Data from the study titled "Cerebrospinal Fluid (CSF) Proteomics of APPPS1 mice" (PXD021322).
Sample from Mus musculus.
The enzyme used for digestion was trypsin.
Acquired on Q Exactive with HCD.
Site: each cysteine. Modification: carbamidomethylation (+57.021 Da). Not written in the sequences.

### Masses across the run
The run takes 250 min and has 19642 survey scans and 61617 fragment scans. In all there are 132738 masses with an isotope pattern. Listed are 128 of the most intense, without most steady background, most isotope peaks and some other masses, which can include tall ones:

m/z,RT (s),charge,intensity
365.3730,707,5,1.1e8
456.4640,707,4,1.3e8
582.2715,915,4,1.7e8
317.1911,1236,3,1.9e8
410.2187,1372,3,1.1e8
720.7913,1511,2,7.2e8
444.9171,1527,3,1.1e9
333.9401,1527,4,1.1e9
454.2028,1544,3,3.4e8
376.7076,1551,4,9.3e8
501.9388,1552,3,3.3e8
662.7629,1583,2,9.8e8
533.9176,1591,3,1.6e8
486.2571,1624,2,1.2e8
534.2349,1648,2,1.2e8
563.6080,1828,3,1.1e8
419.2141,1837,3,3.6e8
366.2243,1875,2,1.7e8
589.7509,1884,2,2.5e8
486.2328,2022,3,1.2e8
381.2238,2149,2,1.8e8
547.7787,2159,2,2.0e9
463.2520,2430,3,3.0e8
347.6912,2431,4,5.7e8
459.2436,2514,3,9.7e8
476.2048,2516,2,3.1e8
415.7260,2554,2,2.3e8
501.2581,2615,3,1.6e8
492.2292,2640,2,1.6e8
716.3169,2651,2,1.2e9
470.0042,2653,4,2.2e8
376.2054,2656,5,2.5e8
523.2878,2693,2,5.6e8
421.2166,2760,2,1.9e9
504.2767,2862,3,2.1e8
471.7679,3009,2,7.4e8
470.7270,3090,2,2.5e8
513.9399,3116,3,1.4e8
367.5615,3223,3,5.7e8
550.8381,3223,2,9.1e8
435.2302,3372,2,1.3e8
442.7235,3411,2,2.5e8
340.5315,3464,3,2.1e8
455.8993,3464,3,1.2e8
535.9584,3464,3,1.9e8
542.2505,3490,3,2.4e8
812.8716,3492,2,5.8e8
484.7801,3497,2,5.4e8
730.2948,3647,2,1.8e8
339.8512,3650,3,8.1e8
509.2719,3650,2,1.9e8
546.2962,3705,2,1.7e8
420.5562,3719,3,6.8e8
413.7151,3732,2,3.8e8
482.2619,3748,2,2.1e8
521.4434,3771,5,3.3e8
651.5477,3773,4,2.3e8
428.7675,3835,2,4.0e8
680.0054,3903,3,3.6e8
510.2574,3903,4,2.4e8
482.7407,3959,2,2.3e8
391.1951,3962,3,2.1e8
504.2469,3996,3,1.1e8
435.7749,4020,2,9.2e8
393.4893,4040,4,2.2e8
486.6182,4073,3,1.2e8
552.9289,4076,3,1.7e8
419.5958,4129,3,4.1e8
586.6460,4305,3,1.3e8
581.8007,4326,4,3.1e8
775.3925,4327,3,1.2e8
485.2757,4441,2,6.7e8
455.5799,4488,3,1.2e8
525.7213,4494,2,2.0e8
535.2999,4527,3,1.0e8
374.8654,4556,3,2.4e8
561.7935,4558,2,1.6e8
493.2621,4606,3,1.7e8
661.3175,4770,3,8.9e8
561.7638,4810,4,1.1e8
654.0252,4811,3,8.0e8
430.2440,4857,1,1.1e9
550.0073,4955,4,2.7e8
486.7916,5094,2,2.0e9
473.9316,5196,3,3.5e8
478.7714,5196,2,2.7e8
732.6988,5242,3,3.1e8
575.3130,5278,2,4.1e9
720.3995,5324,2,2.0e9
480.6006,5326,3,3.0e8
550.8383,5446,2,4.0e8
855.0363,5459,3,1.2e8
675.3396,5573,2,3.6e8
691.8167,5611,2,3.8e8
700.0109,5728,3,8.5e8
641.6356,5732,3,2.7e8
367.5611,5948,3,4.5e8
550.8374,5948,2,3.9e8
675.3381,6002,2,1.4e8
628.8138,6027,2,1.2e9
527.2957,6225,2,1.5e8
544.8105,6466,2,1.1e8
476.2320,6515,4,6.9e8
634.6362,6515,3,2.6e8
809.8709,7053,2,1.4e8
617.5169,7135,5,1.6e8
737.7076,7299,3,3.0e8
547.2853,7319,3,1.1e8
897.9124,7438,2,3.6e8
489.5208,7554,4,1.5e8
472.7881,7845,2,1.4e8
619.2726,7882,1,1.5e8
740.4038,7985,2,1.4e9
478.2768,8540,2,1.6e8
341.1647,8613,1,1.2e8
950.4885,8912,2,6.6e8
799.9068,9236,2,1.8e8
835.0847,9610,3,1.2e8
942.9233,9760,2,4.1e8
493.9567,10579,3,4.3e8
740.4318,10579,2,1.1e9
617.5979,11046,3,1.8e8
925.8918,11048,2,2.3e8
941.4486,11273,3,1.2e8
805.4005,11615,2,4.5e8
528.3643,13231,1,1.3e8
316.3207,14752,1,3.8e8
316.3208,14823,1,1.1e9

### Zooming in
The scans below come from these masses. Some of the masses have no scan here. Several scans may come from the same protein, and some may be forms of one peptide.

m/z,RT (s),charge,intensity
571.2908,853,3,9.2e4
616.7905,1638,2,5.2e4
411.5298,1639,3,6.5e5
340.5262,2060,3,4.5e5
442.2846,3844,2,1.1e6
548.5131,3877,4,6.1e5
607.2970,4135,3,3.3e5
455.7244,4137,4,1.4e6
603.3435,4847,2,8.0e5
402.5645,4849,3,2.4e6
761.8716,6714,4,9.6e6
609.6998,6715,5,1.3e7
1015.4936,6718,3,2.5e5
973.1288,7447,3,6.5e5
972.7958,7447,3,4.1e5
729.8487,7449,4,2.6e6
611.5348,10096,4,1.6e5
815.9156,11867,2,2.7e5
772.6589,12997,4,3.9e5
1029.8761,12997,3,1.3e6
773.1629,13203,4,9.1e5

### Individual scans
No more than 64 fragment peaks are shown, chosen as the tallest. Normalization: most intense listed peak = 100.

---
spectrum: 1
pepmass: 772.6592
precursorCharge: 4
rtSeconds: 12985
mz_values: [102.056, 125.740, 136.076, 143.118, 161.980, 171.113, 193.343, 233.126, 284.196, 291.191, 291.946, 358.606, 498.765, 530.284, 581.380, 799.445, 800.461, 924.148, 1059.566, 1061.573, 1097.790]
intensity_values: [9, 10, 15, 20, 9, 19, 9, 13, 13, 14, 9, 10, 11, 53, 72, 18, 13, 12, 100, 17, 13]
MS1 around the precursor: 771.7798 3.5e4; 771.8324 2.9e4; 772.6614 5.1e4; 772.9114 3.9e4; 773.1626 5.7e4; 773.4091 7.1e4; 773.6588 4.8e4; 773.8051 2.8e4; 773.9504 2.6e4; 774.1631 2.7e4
Annotated peaks:
| m/z | ion |
|---|---|
| 581.380 | y5 |
| 291.191 | y5++ |
| 799.445 | y7 +SM |
| 1059.566 | y9 +PY |
| 530.284 | y9++ |
| 171.113 | b2 +AV |
| 284.196 | b3 +L |
| 143.118 | a2 |
| 102.056 | immonium E |
| 136.076 | immonium Y |
Putative peptide: AVLTMDETGTEAAAATVLLAVPYSMPPIVR
Confidence: low
Runners-up: nothing close
Protein: a variant or close relative of Alpha-1-antitrypsin 1-2 (Serpina1b, P22599), if the peptide is right

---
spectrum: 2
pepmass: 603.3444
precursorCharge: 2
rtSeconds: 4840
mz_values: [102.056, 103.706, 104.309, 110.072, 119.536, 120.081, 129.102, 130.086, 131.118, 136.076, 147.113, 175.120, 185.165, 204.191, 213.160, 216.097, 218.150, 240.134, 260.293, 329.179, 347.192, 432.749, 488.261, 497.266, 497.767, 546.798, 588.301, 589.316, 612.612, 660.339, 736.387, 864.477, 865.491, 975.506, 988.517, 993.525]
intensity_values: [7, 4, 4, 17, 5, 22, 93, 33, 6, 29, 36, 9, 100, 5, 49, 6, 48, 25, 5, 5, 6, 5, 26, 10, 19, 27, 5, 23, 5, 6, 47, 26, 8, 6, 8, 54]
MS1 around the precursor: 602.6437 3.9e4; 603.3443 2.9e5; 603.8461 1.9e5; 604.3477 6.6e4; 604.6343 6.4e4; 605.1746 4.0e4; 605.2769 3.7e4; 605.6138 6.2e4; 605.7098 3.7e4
Annotated peaks:
| m/z | ion |
|---|---|
| 147.113 | y1 +K |
| 218.150 | y2 +A |
| 347.192 | y3 +E |
| 589.316 | y5 +LE |
| 736.387 | y6 +F |
| 864.477 | y7 +K |
| 432.749 | y7++ |
| 993.525 | y8 +E |
| 497.266 | y8++ |
| 546.798 | y9++ +V |
| 213.160 | b2 +LV |
| 129.102 | y1-H2O |
| 130.086 | y1-NH3 |
| 329.179 | y3-H2O |
| 975.506 | y8-H2O |
| 488.261 | y8-H2O++ |
| 185.165 | a2 |
| 102.056 | immonium E |
| 120.081 | immonium F |
Putative peptide: LVEKFLEEAK
Confidence: high
Runners-up: nothing close
Protein: Alpha-1-antitrypsin 1-2 (Serpina1b, P22599) (or a close relative)

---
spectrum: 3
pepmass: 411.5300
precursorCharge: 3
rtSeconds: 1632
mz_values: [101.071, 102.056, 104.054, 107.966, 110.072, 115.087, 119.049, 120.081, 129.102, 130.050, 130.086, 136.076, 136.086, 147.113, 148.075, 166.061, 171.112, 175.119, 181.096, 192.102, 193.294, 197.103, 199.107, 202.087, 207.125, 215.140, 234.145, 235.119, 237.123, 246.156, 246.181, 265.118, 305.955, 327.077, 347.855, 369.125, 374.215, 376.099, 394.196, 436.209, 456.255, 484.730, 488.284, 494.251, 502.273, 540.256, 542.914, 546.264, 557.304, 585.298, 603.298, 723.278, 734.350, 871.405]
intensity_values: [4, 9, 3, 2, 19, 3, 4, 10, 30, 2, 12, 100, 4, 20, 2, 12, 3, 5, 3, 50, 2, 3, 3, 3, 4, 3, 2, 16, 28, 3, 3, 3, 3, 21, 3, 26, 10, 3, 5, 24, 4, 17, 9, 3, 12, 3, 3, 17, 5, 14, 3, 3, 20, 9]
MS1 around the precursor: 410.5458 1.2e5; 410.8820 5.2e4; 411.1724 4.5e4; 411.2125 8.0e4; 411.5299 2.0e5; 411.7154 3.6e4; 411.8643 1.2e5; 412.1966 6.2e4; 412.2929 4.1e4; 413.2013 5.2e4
Annotated peaks:
| m/z | ion |
|---|---|
| 147.113 | y1 +K |
| 246.181 | y2 +V |
| 488.284 | y4 +NQ |
| 734.350 | y6 +MD |
| 871.405 | y7 +H |
| 436.209 | y7++ |
| 484.730 | y8++ +P |
| 265.118 | b2 +YT |
| 129.102 | y1-H2O |
| 130.086 | y1-NH3 |
| 585.298 | y5-H2O |
| 237.123 | a2 |
| 171.112 | internal TP-CO |
| 181.096 | internal TP-H2O |
| 199.107 | internal TP |
| 207.125 | internal PH-CO |
| 235.119 | internal PH |
| 101.071 | immonium Q |
| 104.054 | immonium M |
| 110.072 | immonium H |
| 136.076 | immonium Y |
Putative peptide: YTPHMDNQVK
Confidence: high
Runners-up: nothing close
Protein: Reelin (Reln, Q60841)

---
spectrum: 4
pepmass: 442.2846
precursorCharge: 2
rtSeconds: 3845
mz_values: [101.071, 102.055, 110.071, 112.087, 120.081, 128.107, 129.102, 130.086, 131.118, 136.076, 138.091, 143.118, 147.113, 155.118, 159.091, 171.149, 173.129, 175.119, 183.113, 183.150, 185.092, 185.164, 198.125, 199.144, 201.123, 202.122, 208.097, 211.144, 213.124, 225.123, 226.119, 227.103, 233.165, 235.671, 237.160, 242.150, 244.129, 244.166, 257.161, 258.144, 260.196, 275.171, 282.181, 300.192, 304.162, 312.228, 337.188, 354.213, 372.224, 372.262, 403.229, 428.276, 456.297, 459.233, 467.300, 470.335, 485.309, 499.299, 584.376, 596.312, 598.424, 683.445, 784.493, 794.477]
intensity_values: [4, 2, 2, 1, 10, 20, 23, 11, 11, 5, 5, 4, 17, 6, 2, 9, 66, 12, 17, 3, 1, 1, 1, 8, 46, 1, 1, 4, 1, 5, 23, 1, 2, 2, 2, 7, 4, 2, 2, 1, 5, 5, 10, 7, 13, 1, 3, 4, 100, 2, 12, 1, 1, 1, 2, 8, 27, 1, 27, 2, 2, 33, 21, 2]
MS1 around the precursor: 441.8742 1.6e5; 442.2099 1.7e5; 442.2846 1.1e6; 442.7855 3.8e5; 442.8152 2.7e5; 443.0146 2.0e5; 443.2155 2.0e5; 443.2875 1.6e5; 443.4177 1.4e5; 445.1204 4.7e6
Annotated peaks:
| m/z | ion |
|---|---|
| 147.113 | y1 +K |
| 275.171 | y2 +Q |
| 372.224 | y3 +P |
| 485.309 | y4 +L |
| 584.376 | y5 +V |
| 683.445 | y6 +V |
| 784.493 | y7 +T |
| 201.123 | b2 +VT |
| 300.192 | b3 +V |
| 129.102 | y1-H2O |
| 130.086 | y1-NH3 |
| 257.161 | y2-H2O |
| 258.144 | y2-NH3 |
| 354.213 | y3-H2O |
| 467.300 | y4-H2O |
| 183.113 | b2-H2O |
| 282.181 | b3-H2O |
| 173.129 | a2 |
| 171.149 | internal VV-CO |
| 183.150 | internal LP-CO |
| 198.125 | internal PQ-CO |
| 199.144 | internal VV |
| 211.144 | internal LP |
| 226.119 | internal PQ |
| 312.228 | internal VVL |
| 101.071 | immonium Q |
Putative peptide: VTVVLPQK
Confidence: high
Runners-up: nothing close
Protein: Reelin (Reln, Q60841)

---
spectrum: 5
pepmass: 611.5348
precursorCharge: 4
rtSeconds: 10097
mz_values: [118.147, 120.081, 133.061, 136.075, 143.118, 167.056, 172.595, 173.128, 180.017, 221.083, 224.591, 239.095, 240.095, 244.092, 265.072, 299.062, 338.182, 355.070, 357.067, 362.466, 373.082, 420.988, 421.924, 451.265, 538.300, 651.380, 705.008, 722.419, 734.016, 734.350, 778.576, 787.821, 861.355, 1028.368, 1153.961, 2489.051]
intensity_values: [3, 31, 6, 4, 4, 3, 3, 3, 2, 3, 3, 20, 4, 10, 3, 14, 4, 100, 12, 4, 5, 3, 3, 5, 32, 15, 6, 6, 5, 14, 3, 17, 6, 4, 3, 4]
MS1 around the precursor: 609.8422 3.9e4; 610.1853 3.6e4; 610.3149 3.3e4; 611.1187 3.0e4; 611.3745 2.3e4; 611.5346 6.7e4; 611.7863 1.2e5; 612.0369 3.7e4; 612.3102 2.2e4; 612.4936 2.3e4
Annotated peaks:
| m/z | ion |
|---|---|
| 338.182 | y2 +YR |
| 451.265 | y3 +L |
| 538.300 | y4 +S |
| 651.380 | y5 +I |
| 722.419 | y6 +A |
| 705.008 | y19+++ |
| 734.016 | y20+++ +S |
| 244.092 | b2 +DQ |
| 787.821 | b15++ |
| 861.355 | b16++ +F |
| 120.081 | immonium F |
| 136.075 | immonium Y |
Putative peptide: DQSPASHEIATNLGDFAISLYR and a calcium ion in place of two protons (+37.947 Da), position not fixed by the fragments
Confidence: low
Runners-up: nothing close
Protein: Alpha-1-antitrypsin 1-2 (Serpina1b, P22599) (or a close relative), if the peptide is right

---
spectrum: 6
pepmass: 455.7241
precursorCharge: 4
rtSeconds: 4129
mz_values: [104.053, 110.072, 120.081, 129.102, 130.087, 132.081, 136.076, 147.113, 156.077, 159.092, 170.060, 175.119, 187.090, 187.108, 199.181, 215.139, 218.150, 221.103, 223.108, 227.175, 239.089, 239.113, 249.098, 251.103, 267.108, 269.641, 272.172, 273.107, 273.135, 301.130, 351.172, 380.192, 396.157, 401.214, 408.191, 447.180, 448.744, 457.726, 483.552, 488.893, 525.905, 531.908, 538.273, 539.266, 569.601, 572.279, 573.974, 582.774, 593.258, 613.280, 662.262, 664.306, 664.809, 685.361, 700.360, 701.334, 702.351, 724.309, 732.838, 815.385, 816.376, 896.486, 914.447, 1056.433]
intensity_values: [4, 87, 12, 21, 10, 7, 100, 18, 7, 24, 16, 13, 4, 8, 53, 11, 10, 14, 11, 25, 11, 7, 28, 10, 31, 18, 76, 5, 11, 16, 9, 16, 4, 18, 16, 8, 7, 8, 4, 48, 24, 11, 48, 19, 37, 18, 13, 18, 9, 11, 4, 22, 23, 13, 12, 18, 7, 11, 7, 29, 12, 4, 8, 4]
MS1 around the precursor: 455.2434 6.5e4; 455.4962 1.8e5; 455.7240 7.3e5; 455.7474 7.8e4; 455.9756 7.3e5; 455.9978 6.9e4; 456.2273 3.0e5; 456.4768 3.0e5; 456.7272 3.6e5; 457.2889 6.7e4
Annotated peaks:
| m/z | ion |
|---|---|
| 175.119 | y1 +R |
| 272.172 | y2 +P |
| 401.214 | y3 +E |
| 538.273 | y4 +H |
| 269.641 | y4++ |
| 701.334 | y5 +Y |
| 351.172 | y5++ |
| 815.385 | y6 +N |
| 408.191 | y6++ |
| 914.447 | y7 +V |
| 457.726 | y7++ |
| 582.774 | y9++ +SY |
| 664.306 | y10++ +Y |
| 732.838 | y11++ +H |
| 488.893 | y11+++ |
| 531.908 | y12+++ +E |
| 569.601 | y13+++ +L |
| 227.175 | b2 +LL |
| 199.181 | a2 |
| 223.108 | internal YS-CO |
| 239.113 | internal EH-CO |
| 249.098 | internal EH-H2O |
| 251.103 | internal YS |
| 267.108 | internal EH |
| 273.135 | internal HY-CO |
| 301.130 | internal HY |
| 380.192 | internal LEH |
| 110.072 | immonium H |
| 136.076 | immonium Y |
| 664.809 | y10++ iso1 |
Putative peptide: LLEHYSYVNYHEPR
Confidence: high
Runners-up: nothing close
Protein: Reelin (Reln, Q60841)

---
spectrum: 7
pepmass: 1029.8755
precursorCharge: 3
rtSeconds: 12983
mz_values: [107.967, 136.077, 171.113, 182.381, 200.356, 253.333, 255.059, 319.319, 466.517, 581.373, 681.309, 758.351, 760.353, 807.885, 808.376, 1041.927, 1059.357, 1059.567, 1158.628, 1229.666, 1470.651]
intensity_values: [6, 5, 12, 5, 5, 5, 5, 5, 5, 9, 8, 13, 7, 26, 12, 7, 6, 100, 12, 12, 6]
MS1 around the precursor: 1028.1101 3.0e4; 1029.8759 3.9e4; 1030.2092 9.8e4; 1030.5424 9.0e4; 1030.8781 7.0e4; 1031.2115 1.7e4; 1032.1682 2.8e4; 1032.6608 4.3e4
Annotated peaks:
| m/z | ion |
|---|---|
| 581.373 | y5 |
| 1059.567 | y9 |
| 1158.628 | y10 +V |
| 1229.666 | y11 +A |
| 171.113 | b2 +AV |
| 760.353 | b7 |
| 136.077 | immonium Y |
Putative peptide: AVLTMDETGTEAAAATVLLAVPYSMPPIVR
Confidence: low
Runners-up: nothing close
Protein: a variant or close relative of Alpha-1-antitrypsin 1-2 (Serpina1b, P22599), if the peptide is right

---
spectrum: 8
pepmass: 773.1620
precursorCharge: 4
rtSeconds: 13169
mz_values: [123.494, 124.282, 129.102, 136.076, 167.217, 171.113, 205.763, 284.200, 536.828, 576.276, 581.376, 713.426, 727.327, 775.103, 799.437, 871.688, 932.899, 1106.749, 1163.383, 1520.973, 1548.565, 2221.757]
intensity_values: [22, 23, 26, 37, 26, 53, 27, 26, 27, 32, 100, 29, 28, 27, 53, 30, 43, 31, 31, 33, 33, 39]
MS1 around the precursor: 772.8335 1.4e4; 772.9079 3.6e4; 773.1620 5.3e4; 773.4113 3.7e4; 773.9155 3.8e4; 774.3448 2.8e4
Annotated peaks:
| m/z | ion |
|---|---|
| 581.376 | y5 |
| 799.437 | y7 +SM |
| 171.113 | b2 +AV |
| 284.200 | b3 +L |
| 136.076 | immonium Y |
Putative peptide: AVLTIDETGTEAAAATVLQVATYSMPPIVR picked at isotope +1
Confidence: low
Runners-up: AVLTMDETGTEAAAATVLLAVPYSMPPIVR picked at isotope +2 - very low
More than one sequence is compatible with the scan.
Protein: Alpha-1-antitrypsin 1-4 (Serpina1d, Q00897), if the peptide is right

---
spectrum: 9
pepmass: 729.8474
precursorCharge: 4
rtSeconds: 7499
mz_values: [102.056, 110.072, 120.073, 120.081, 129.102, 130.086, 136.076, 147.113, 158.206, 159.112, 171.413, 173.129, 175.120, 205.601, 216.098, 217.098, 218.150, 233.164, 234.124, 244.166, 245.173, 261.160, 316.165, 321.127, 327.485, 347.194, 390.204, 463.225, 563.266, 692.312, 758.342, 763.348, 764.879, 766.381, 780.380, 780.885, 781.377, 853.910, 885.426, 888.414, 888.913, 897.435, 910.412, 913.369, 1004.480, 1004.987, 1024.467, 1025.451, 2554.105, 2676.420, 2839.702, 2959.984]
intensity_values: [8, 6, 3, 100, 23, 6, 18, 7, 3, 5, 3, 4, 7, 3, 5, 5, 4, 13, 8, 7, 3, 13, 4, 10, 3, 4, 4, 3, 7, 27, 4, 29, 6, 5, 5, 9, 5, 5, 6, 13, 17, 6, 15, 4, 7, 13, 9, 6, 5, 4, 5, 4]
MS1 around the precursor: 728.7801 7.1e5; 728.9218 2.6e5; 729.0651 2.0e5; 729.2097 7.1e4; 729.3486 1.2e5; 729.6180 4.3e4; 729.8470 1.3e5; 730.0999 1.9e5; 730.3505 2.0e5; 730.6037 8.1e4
Annotated peaks:
| m/z | ion |
|---|---|
| 147.113 | y1 +K |
| 218.150 | y2 +A |
| 347.194 | y3 +E |
| 563.266 | y5 +SE |
| 692.312 | y6 +E |
| 763.348 | y7 +A |
| 910.412 | y8 +F |
| 1024.467 | y9 +N |
| 261.160 | b2 +FL |
| 390.204 | b3 +E |
| 780.380 | b13++ |
| 853.910 | b14++ +F |
| 897.435 | b15++ +S |
| 129.102 | y1-H2O |
| 130.086 | y1-NH3 |
| 888.414 | b15-H2O++ |
| 888.913 | b15-NH3++ |
| 233.164 | a2 |
| 102.056 | immonium E |
| 110.072 | immonium H |
| 120.081 | immonium F |
| 136.076 | immonium Y |
| 780.885 | b13++ iso1 |
Putative peptide: FLEEAKNHYQAEVFSVNFAESEEAK
Confidence: high
Runners-up: nothing close
Protein: Alpha-1-antitrypsin 1-2 (Serpina1b, P22599) (or a close relative)

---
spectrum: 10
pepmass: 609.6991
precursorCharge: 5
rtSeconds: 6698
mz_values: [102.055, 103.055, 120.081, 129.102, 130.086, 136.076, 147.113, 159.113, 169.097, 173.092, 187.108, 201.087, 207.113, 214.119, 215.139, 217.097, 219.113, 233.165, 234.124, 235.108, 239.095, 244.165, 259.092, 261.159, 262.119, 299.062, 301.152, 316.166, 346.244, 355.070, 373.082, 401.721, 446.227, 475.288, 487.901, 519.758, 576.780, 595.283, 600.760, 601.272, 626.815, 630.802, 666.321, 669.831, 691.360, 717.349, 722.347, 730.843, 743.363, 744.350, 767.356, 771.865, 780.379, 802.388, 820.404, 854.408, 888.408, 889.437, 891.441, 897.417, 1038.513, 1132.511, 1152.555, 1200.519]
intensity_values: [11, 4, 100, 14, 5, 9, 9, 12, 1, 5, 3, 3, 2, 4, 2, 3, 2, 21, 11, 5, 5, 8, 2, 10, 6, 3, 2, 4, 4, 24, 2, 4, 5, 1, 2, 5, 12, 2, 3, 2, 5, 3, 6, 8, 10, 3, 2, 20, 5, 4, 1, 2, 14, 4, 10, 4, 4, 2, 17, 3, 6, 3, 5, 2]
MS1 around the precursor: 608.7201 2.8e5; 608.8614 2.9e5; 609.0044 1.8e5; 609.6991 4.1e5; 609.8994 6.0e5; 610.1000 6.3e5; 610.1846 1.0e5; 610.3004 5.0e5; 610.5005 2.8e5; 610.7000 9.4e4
Compared with scan 9, the neutral mass is about 128.10 Da heavier. Shared peaks include that scan's b2, b13++ and y1. Shifted by that mass: that scan's y2 to 346.244 (y3 here), y3 to 475.288 (y4 here), y5 to 691.360 (y6 here), y6 to 820.404 (y7 here), y7 to 891.441 (y8 here).
Annotated peaks:
| m/z | ion |
|---|---|
| 147.113 | y1 +K |
| 346.244 | y3 +AK |
| 475.288 | y4 +E |
| 691.360 | y6 +SE |
| 820.404 | y7 +E |
| 891.441 | y8 +A |
| 446.227 | y8++ |
| 1038.513 | y9 +F |
| 519.758 | y9++ |
| 1152.555 | y10 +N |
| 576.780 | y10++ |
| 669.831 | y12++ +SV |
| 743.363 | y13++ +F |
| 261.159 | b2 +FL |
| 630.802 | b10++ |
| 666.321 | b11++ +A |
| 730.843 | b12++ +E |
| 780.379 | b13++ +V |
| 129.102 | y1-H2O |
| 130.086 | y1-NH3 |
| 802.388 | y7-H2O |
| 771.865 | b13-NH3++ |
| 233.165 | a2 |
| 159.113 | internal SV-CO |
| 169.097 | internal SV-H2O |
| 173.092 | internal EA-CO |
| 187.108 | internal SV |
| 201.087 | internal EA |
| 207.113 | internal FS-CO |
| 214.119 | internal VN |
| 217.097 | internal FS-H2O |
| 219.113 | internal FA |
| 234.124 | internal NF-CO |
| 235.108 | internal FS |
| 259.092 | internal EE |
| 262.119 | internal NF |
| 301.152 | internal SVN |
| 102.055 | immonium E |
| 120.081 | immonium F |
| 136.076 | immonium Y |
Putative peptide: FLEEAKNHYQAEVFSVNFAESEEAKK
Confidence: high
Runners-up: nothing close
Protein: Alpha-1-antitrypsin 1-2 (Serpina1b, P22599) (or a close relative)

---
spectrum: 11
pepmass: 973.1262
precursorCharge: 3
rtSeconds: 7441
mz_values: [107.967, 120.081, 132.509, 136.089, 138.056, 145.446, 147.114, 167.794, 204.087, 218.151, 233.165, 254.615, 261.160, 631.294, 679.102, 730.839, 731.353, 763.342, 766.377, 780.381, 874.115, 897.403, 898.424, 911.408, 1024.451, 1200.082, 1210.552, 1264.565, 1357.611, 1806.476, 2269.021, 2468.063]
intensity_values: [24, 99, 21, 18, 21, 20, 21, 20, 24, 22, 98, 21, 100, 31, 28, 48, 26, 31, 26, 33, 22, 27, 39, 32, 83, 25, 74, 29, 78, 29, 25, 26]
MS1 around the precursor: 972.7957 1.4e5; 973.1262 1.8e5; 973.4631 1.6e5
Annotated peaks:
| m/z | ion |
|---|---|
| 147.114 | y1 +K |
| 218.151 | y2 +A |
| 763.342 | y7 |
| 1024.451 | y9 +NF |
| 1210.552 | y11 +SV |
| 1357.611 | y12 +F |
| 261.160 | b2 +FL |
| 730.839 | b12++ |
| 780.381 | b13++ +V |
| 233.165 | a2 |
| 120.081 | immonium F |
Putative peptide: FLEEAKNHYQAEVFSVNFAESEEAK picked at isotope +1
Confidence: medium
Runners-up: FLEEAKN(deam)HYQAEVFSVNFAESEEAK - very low
Either deamidation, or the instrument picked a heavier isotope.
Protein: Alpha-1-antitrypsin 1-2 (Serpina1b, P22599) (or a close relative)

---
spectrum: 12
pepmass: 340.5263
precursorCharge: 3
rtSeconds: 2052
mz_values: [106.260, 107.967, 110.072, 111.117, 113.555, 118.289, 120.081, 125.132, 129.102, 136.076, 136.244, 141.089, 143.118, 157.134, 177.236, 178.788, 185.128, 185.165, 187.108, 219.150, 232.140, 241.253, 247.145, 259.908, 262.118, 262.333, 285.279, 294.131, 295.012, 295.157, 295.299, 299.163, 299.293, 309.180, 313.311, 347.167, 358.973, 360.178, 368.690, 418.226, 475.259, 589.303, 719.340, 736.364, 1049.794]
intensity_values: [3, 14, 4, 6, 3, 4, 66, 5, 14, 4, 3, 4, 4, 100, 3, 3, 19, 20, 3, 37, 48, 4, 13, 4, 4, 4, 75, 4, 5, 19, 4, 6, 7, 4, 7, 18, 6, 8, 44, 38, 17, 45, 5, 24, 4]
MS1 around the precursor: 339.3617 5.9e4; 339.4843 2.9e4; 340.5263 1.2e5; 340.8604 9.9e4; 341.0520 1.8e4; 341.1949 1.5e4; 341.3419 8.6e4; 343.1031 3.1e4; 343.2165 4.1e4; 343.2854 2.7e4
Annotated peaks:
| m/z | ion |
|---|---|
| 232.140 | y2 +GR |
| 347.167 | y3 +D |
| 475.259 | y4 +K |
| 589.303 | y5 +N |
| 295.157 | y5++ |
| 736.364 | y6 +F |
| 368.690 | y6++ |
| 418.226 | y7++ +V |
| 185.128 | b2 +AL |
| 719.340 | y6-NH3 |
| 360.178 | y6-NH3++ |
| 157.134 | a2 |
| 219.150 | internal VF-CO |
| 247.145 | internal VF |
| 262.118 | internal FN |
| 120.081 | immonium F |
Putative peptide: ALVFNKDGR
Confidence: high
Runners-up: nothing close
Protein: Reelin (Reln, Q60841)

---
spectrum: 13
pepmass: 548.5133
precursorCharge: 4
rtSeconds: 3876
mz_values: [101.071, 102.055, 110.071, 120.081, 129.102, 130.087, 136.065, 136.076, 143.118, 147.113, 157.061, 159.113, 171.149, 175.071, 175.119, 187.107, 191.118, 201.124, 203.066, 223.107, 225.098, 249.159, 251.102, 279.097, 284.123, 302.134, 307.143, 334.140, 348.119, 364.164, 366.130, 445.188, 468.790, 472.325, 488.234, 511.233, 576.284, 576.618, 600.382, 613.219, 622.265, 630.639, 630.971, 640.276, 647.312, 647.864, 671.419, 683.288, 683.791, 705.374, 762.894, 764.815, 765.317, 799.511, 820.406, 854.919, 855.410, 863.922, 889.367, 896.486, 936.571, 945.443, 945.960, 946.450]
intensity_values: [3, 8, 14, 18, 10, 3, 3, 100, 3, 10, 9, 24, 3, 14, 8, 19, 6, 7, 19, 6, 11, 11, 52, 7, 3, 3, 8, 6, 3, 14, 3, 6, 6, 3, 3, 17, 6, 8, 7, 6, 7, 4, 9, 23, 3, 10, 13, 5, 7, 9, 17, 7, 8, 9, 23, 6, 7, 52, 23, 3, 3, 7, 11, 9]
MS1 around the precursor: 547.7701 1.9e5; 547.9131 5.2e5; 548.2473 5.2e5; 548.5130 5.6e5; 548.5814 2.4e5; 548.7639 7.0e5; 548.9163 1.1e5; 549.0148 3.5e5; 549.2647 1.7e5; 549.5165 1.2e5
Annotated peaks:
| m/z | ion |
|---|---|
| 175.119 | y1 +R |
| 472.325 | y4 +ALL |
| 600.382 | y5 +Q |
| 671.419 | y6 +A |
| 799.511 | y7 +K |
| 936.571 | y8 +H |
| 468.790 | y8++ |
| 647.864 | y11++ +TQE |
| 705.374 | y12++ +D |
| 762.894 | y13++ +D |
| 820.406 | y14++ +D |
| 863.922 | y15++ +S |
| 576.284 | y15+++ |
| 945.443 | y16++ +Y |
| 630.639 | y16+++ |
| 187.107 | b2 +VS |
| 302.134 | b3 +D |
| 854.919 | y15-H2O++ |
| 855.410 | y15-NH3++ |
| 284.123 | b3-H2O |
| 159.113 | a2 |
| 175.071 | internal SD-CO |
| 203.066 | internal SD |
| 223.107 | internal YS-CO |
| 251.102 | internal YS |
| 279.097 | internal DY |
| 348.119 | internal SDY-H2O |
| 366.130 | internal SDY |
| 101.071 | immonium Q |
| 102.055 | immonium E |
| 110.071 | immonium H |
| 136.076 | immonium Y |
| 576.618 | y15+++ iso1 |
Putative peptide: VSDYSDDDTQEHKAQALLR
Confidence: high
Runners-up: nothing close
Protein: V-set and transmembrane domain-containing protein 2B (Vstm2b, Q9JME9)
Probably co-isolated: IYSHSGEDIEFGCK, charge 3, m/z 547.91; its peaks: y1 147.113, y2 307.143, y3 364.164, y4 511.233, y5 640.276, b8 889.367

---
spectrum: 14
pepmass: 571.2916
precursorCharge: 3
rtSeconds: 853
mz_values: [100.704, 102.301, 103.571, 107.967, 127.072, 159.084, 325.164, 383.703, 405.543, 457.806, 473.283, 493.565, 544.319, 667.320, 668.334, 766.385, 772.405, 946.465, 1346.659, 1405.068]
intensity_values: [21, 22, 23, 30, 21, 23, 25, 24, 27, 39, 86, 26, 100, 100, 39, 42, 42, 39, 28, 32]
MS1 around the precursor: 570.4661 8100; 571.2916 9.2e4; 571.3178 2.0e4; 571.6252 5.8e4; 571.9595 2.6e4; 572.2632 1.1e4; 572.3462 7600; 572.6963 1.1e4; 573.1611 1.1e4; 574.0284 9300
Annotated peaks:
| m/z | ion |
|---|---|
| 473.283 | y5 |
| 544.319 | y6 +A |
| 772.405 | y8 +NN |
| 946.465 | y10 +SS |
| 667.320 | b7 |
| 766.385 | b8 +V |
| 383.703 | b8++ |
| 325.164 | b7-H2O++ |
Putative peptide: RHGASSAVSSNNAGAAVR
Confidence: fairly high
Runners-up: nothing close
Protein: V-set and transmembrane domain-containing protein 2B (Vstm2b, Q9JME9)

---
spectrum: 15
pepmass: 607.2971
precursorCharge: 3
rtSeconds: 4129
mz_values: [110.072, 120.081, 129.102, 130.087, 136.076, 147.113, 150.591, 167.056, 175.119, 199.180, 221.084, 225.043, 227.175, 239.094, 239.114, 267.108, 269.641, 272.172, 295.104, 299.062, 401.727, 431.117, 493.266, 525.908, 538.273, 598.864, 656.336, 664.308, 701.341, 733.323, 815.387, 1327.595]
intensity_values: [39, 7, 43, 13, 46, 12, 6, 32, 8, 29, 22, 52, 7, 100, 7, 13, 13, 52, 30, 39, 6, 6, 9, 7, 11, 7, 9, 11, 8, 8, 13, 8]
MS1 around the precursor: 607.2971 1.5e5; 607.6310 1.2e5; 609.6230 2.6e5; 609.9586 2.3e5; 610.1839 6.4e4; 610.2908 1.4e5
The same neutral mass as scan 6, at another charge and at about the same time. Shared peaks include scan 6's b2, y1, y2, y4, y4++, y5, y6 and y10++.
Annotated peaks:
| m/z | ion |
|---|---|
| 175.119 | y1 +R |
| 272.172 | y2 +P |
| 538.273 | y4 +HE |
| 269.641 | y4++ |
| 701.341 | y5 +Y |
| 815.387 | y6 +N |
| 1327.595 | y10 |
| 664.308 | y10++ |
| 227.175 | b2 +LL |
| 656.336 | b5 +EHY |
| 199.180 | a2 |
| 110.072 | immonium H |
| 136.076 | immonium Y |
Putative peptide: LLEHYSYVNYHEPR
Confidence: high
Runners-up: nothing close
Protein: Reelin (Reln, Q60841)

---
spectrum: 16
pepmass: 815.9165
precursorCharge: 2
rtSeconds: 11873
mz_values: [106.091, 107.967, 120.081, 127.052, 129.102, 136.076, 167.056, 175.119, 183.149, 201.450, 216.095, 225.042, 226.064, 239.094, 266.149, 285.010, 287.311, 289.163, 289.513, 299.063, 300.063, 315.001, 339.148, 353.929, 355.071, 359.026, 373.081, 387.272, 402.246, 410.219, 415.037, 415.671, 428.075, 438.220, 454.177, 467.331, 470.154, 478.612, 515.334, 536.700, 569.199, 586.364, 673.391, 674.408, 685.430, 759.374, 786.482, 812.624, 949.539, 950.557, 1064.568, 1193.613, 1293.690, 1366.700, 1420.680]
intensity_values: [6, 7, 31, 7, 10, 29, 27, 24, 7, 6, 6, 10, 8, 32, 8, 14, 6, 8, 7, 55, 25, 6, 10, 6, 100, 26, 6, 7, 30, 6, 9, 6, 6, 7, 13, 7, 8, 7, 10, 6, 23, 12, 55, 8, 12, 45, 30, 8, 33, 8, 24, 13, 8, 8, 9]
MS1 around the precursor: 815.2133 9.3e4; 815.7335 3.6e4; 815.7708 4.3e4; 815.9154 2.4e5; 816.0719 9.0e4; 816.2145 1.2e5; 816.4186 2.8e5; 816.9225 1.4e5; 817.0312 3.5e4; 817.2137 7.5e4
Annotated peaks: none
Putative peptide: unidentified

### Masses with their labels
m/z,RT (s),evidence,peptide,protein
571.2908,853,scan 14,RHGASSAVSSNNAGAAVR,Vstm2b
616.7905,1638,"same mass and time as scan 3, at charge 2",YTPHMDNQVK,Reln
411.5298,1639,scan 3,YTPHMDNQVK,Reln
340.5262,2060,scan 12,ALVFNKDGR,Reln
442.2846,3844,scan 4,VTVVLPQK,Reln
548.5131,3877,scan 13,VSDYSDDDTQEHKAQALLR,Vstm2b
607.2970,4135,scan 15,LLEHYSYVNYHEPR,Reln
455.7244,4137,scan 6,LLEHYSYVNYHEPR,Reln
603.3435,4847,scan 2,LVEKFLEEAK,Serpina1b (or a close relative)
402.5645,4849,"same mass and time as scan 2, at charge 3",LVEKFLEEAK,Serpina1b (or a close relative)
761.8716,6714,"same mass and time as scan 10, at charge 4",FLEEAKNHYQAEVFSVNFAESEEAKK,Serpina1b (or a close relative)
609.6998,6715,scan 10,FLEEAKNHYQAEVFSVNFAESEEAKK,Serpina1b (or a close relative)
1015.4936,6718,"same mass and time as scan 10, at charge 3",FLEEAKNHYQAEVFSVNFAESEEAKK,Serpina1b (or a close relative)
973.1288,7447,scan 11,FLEEAKNHYQAEVFSVNFAESEEAK picked at isotope +1 (uncertain),Serpina1b (or a close relative)
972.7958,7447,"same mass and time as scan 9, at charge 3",FLEEAKNHYQAEVFSVNFAESEEAK,Serpina1b (or a close relative)
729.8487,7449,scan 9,FLEEAKNHYQAEVFSVNFAESEEAK,Serpina1b (or a close relative)
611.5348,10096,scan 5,DQSPASHEIATNLGDFAISLYR + a calcium ion in place of two protons (+37.947 Da) (site open) (only a guess),"Serpina1b (or a close relative), if the peptide is right"
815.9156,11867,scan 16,unlabelled,-
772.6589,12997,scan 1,AVLTMDETGTEAAAATVLLAVPYSMPPIVR (uncertain),"a variant or close relative of Serpina1b, if the peptide is right"
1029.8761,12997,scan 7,AVLTMDETGTEAAAATVLLAVPYSMPPIVR (uncertain),"a variant or close relative of Serpina1b, if the peptide is right"
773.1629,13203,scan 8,AVLTIDETGTEAAAATVLQVATYSMPPIVR picked at isotope +1 (uncertain),"Serpina1d, if the peptide is right"

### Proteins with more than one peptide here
- Scans 2, 9, 10 and 11: 3 peptides of Alpha-1-antitrypsin 1-2 (Serpina1b, P22599). These scans cover residues 144-173 of its 413 residues. Each could also come from a close relative. Scans 1, 5 and 7 may belong here too.
- Scans 3, 4, 6, 12 and 15: 4 peptides of Reelin (Reln, Q60841). These scans cover residues 747-755, 810-823, 941-950 and 995-1002 of its 3461 residues.
- Scans 13 and 14: 2 peptides of V-set and transmembrane domain-containing protein 2B (Vstm2b, Q9JME9). These scans cover residues 129-147 and 173-190 of its 285 residues.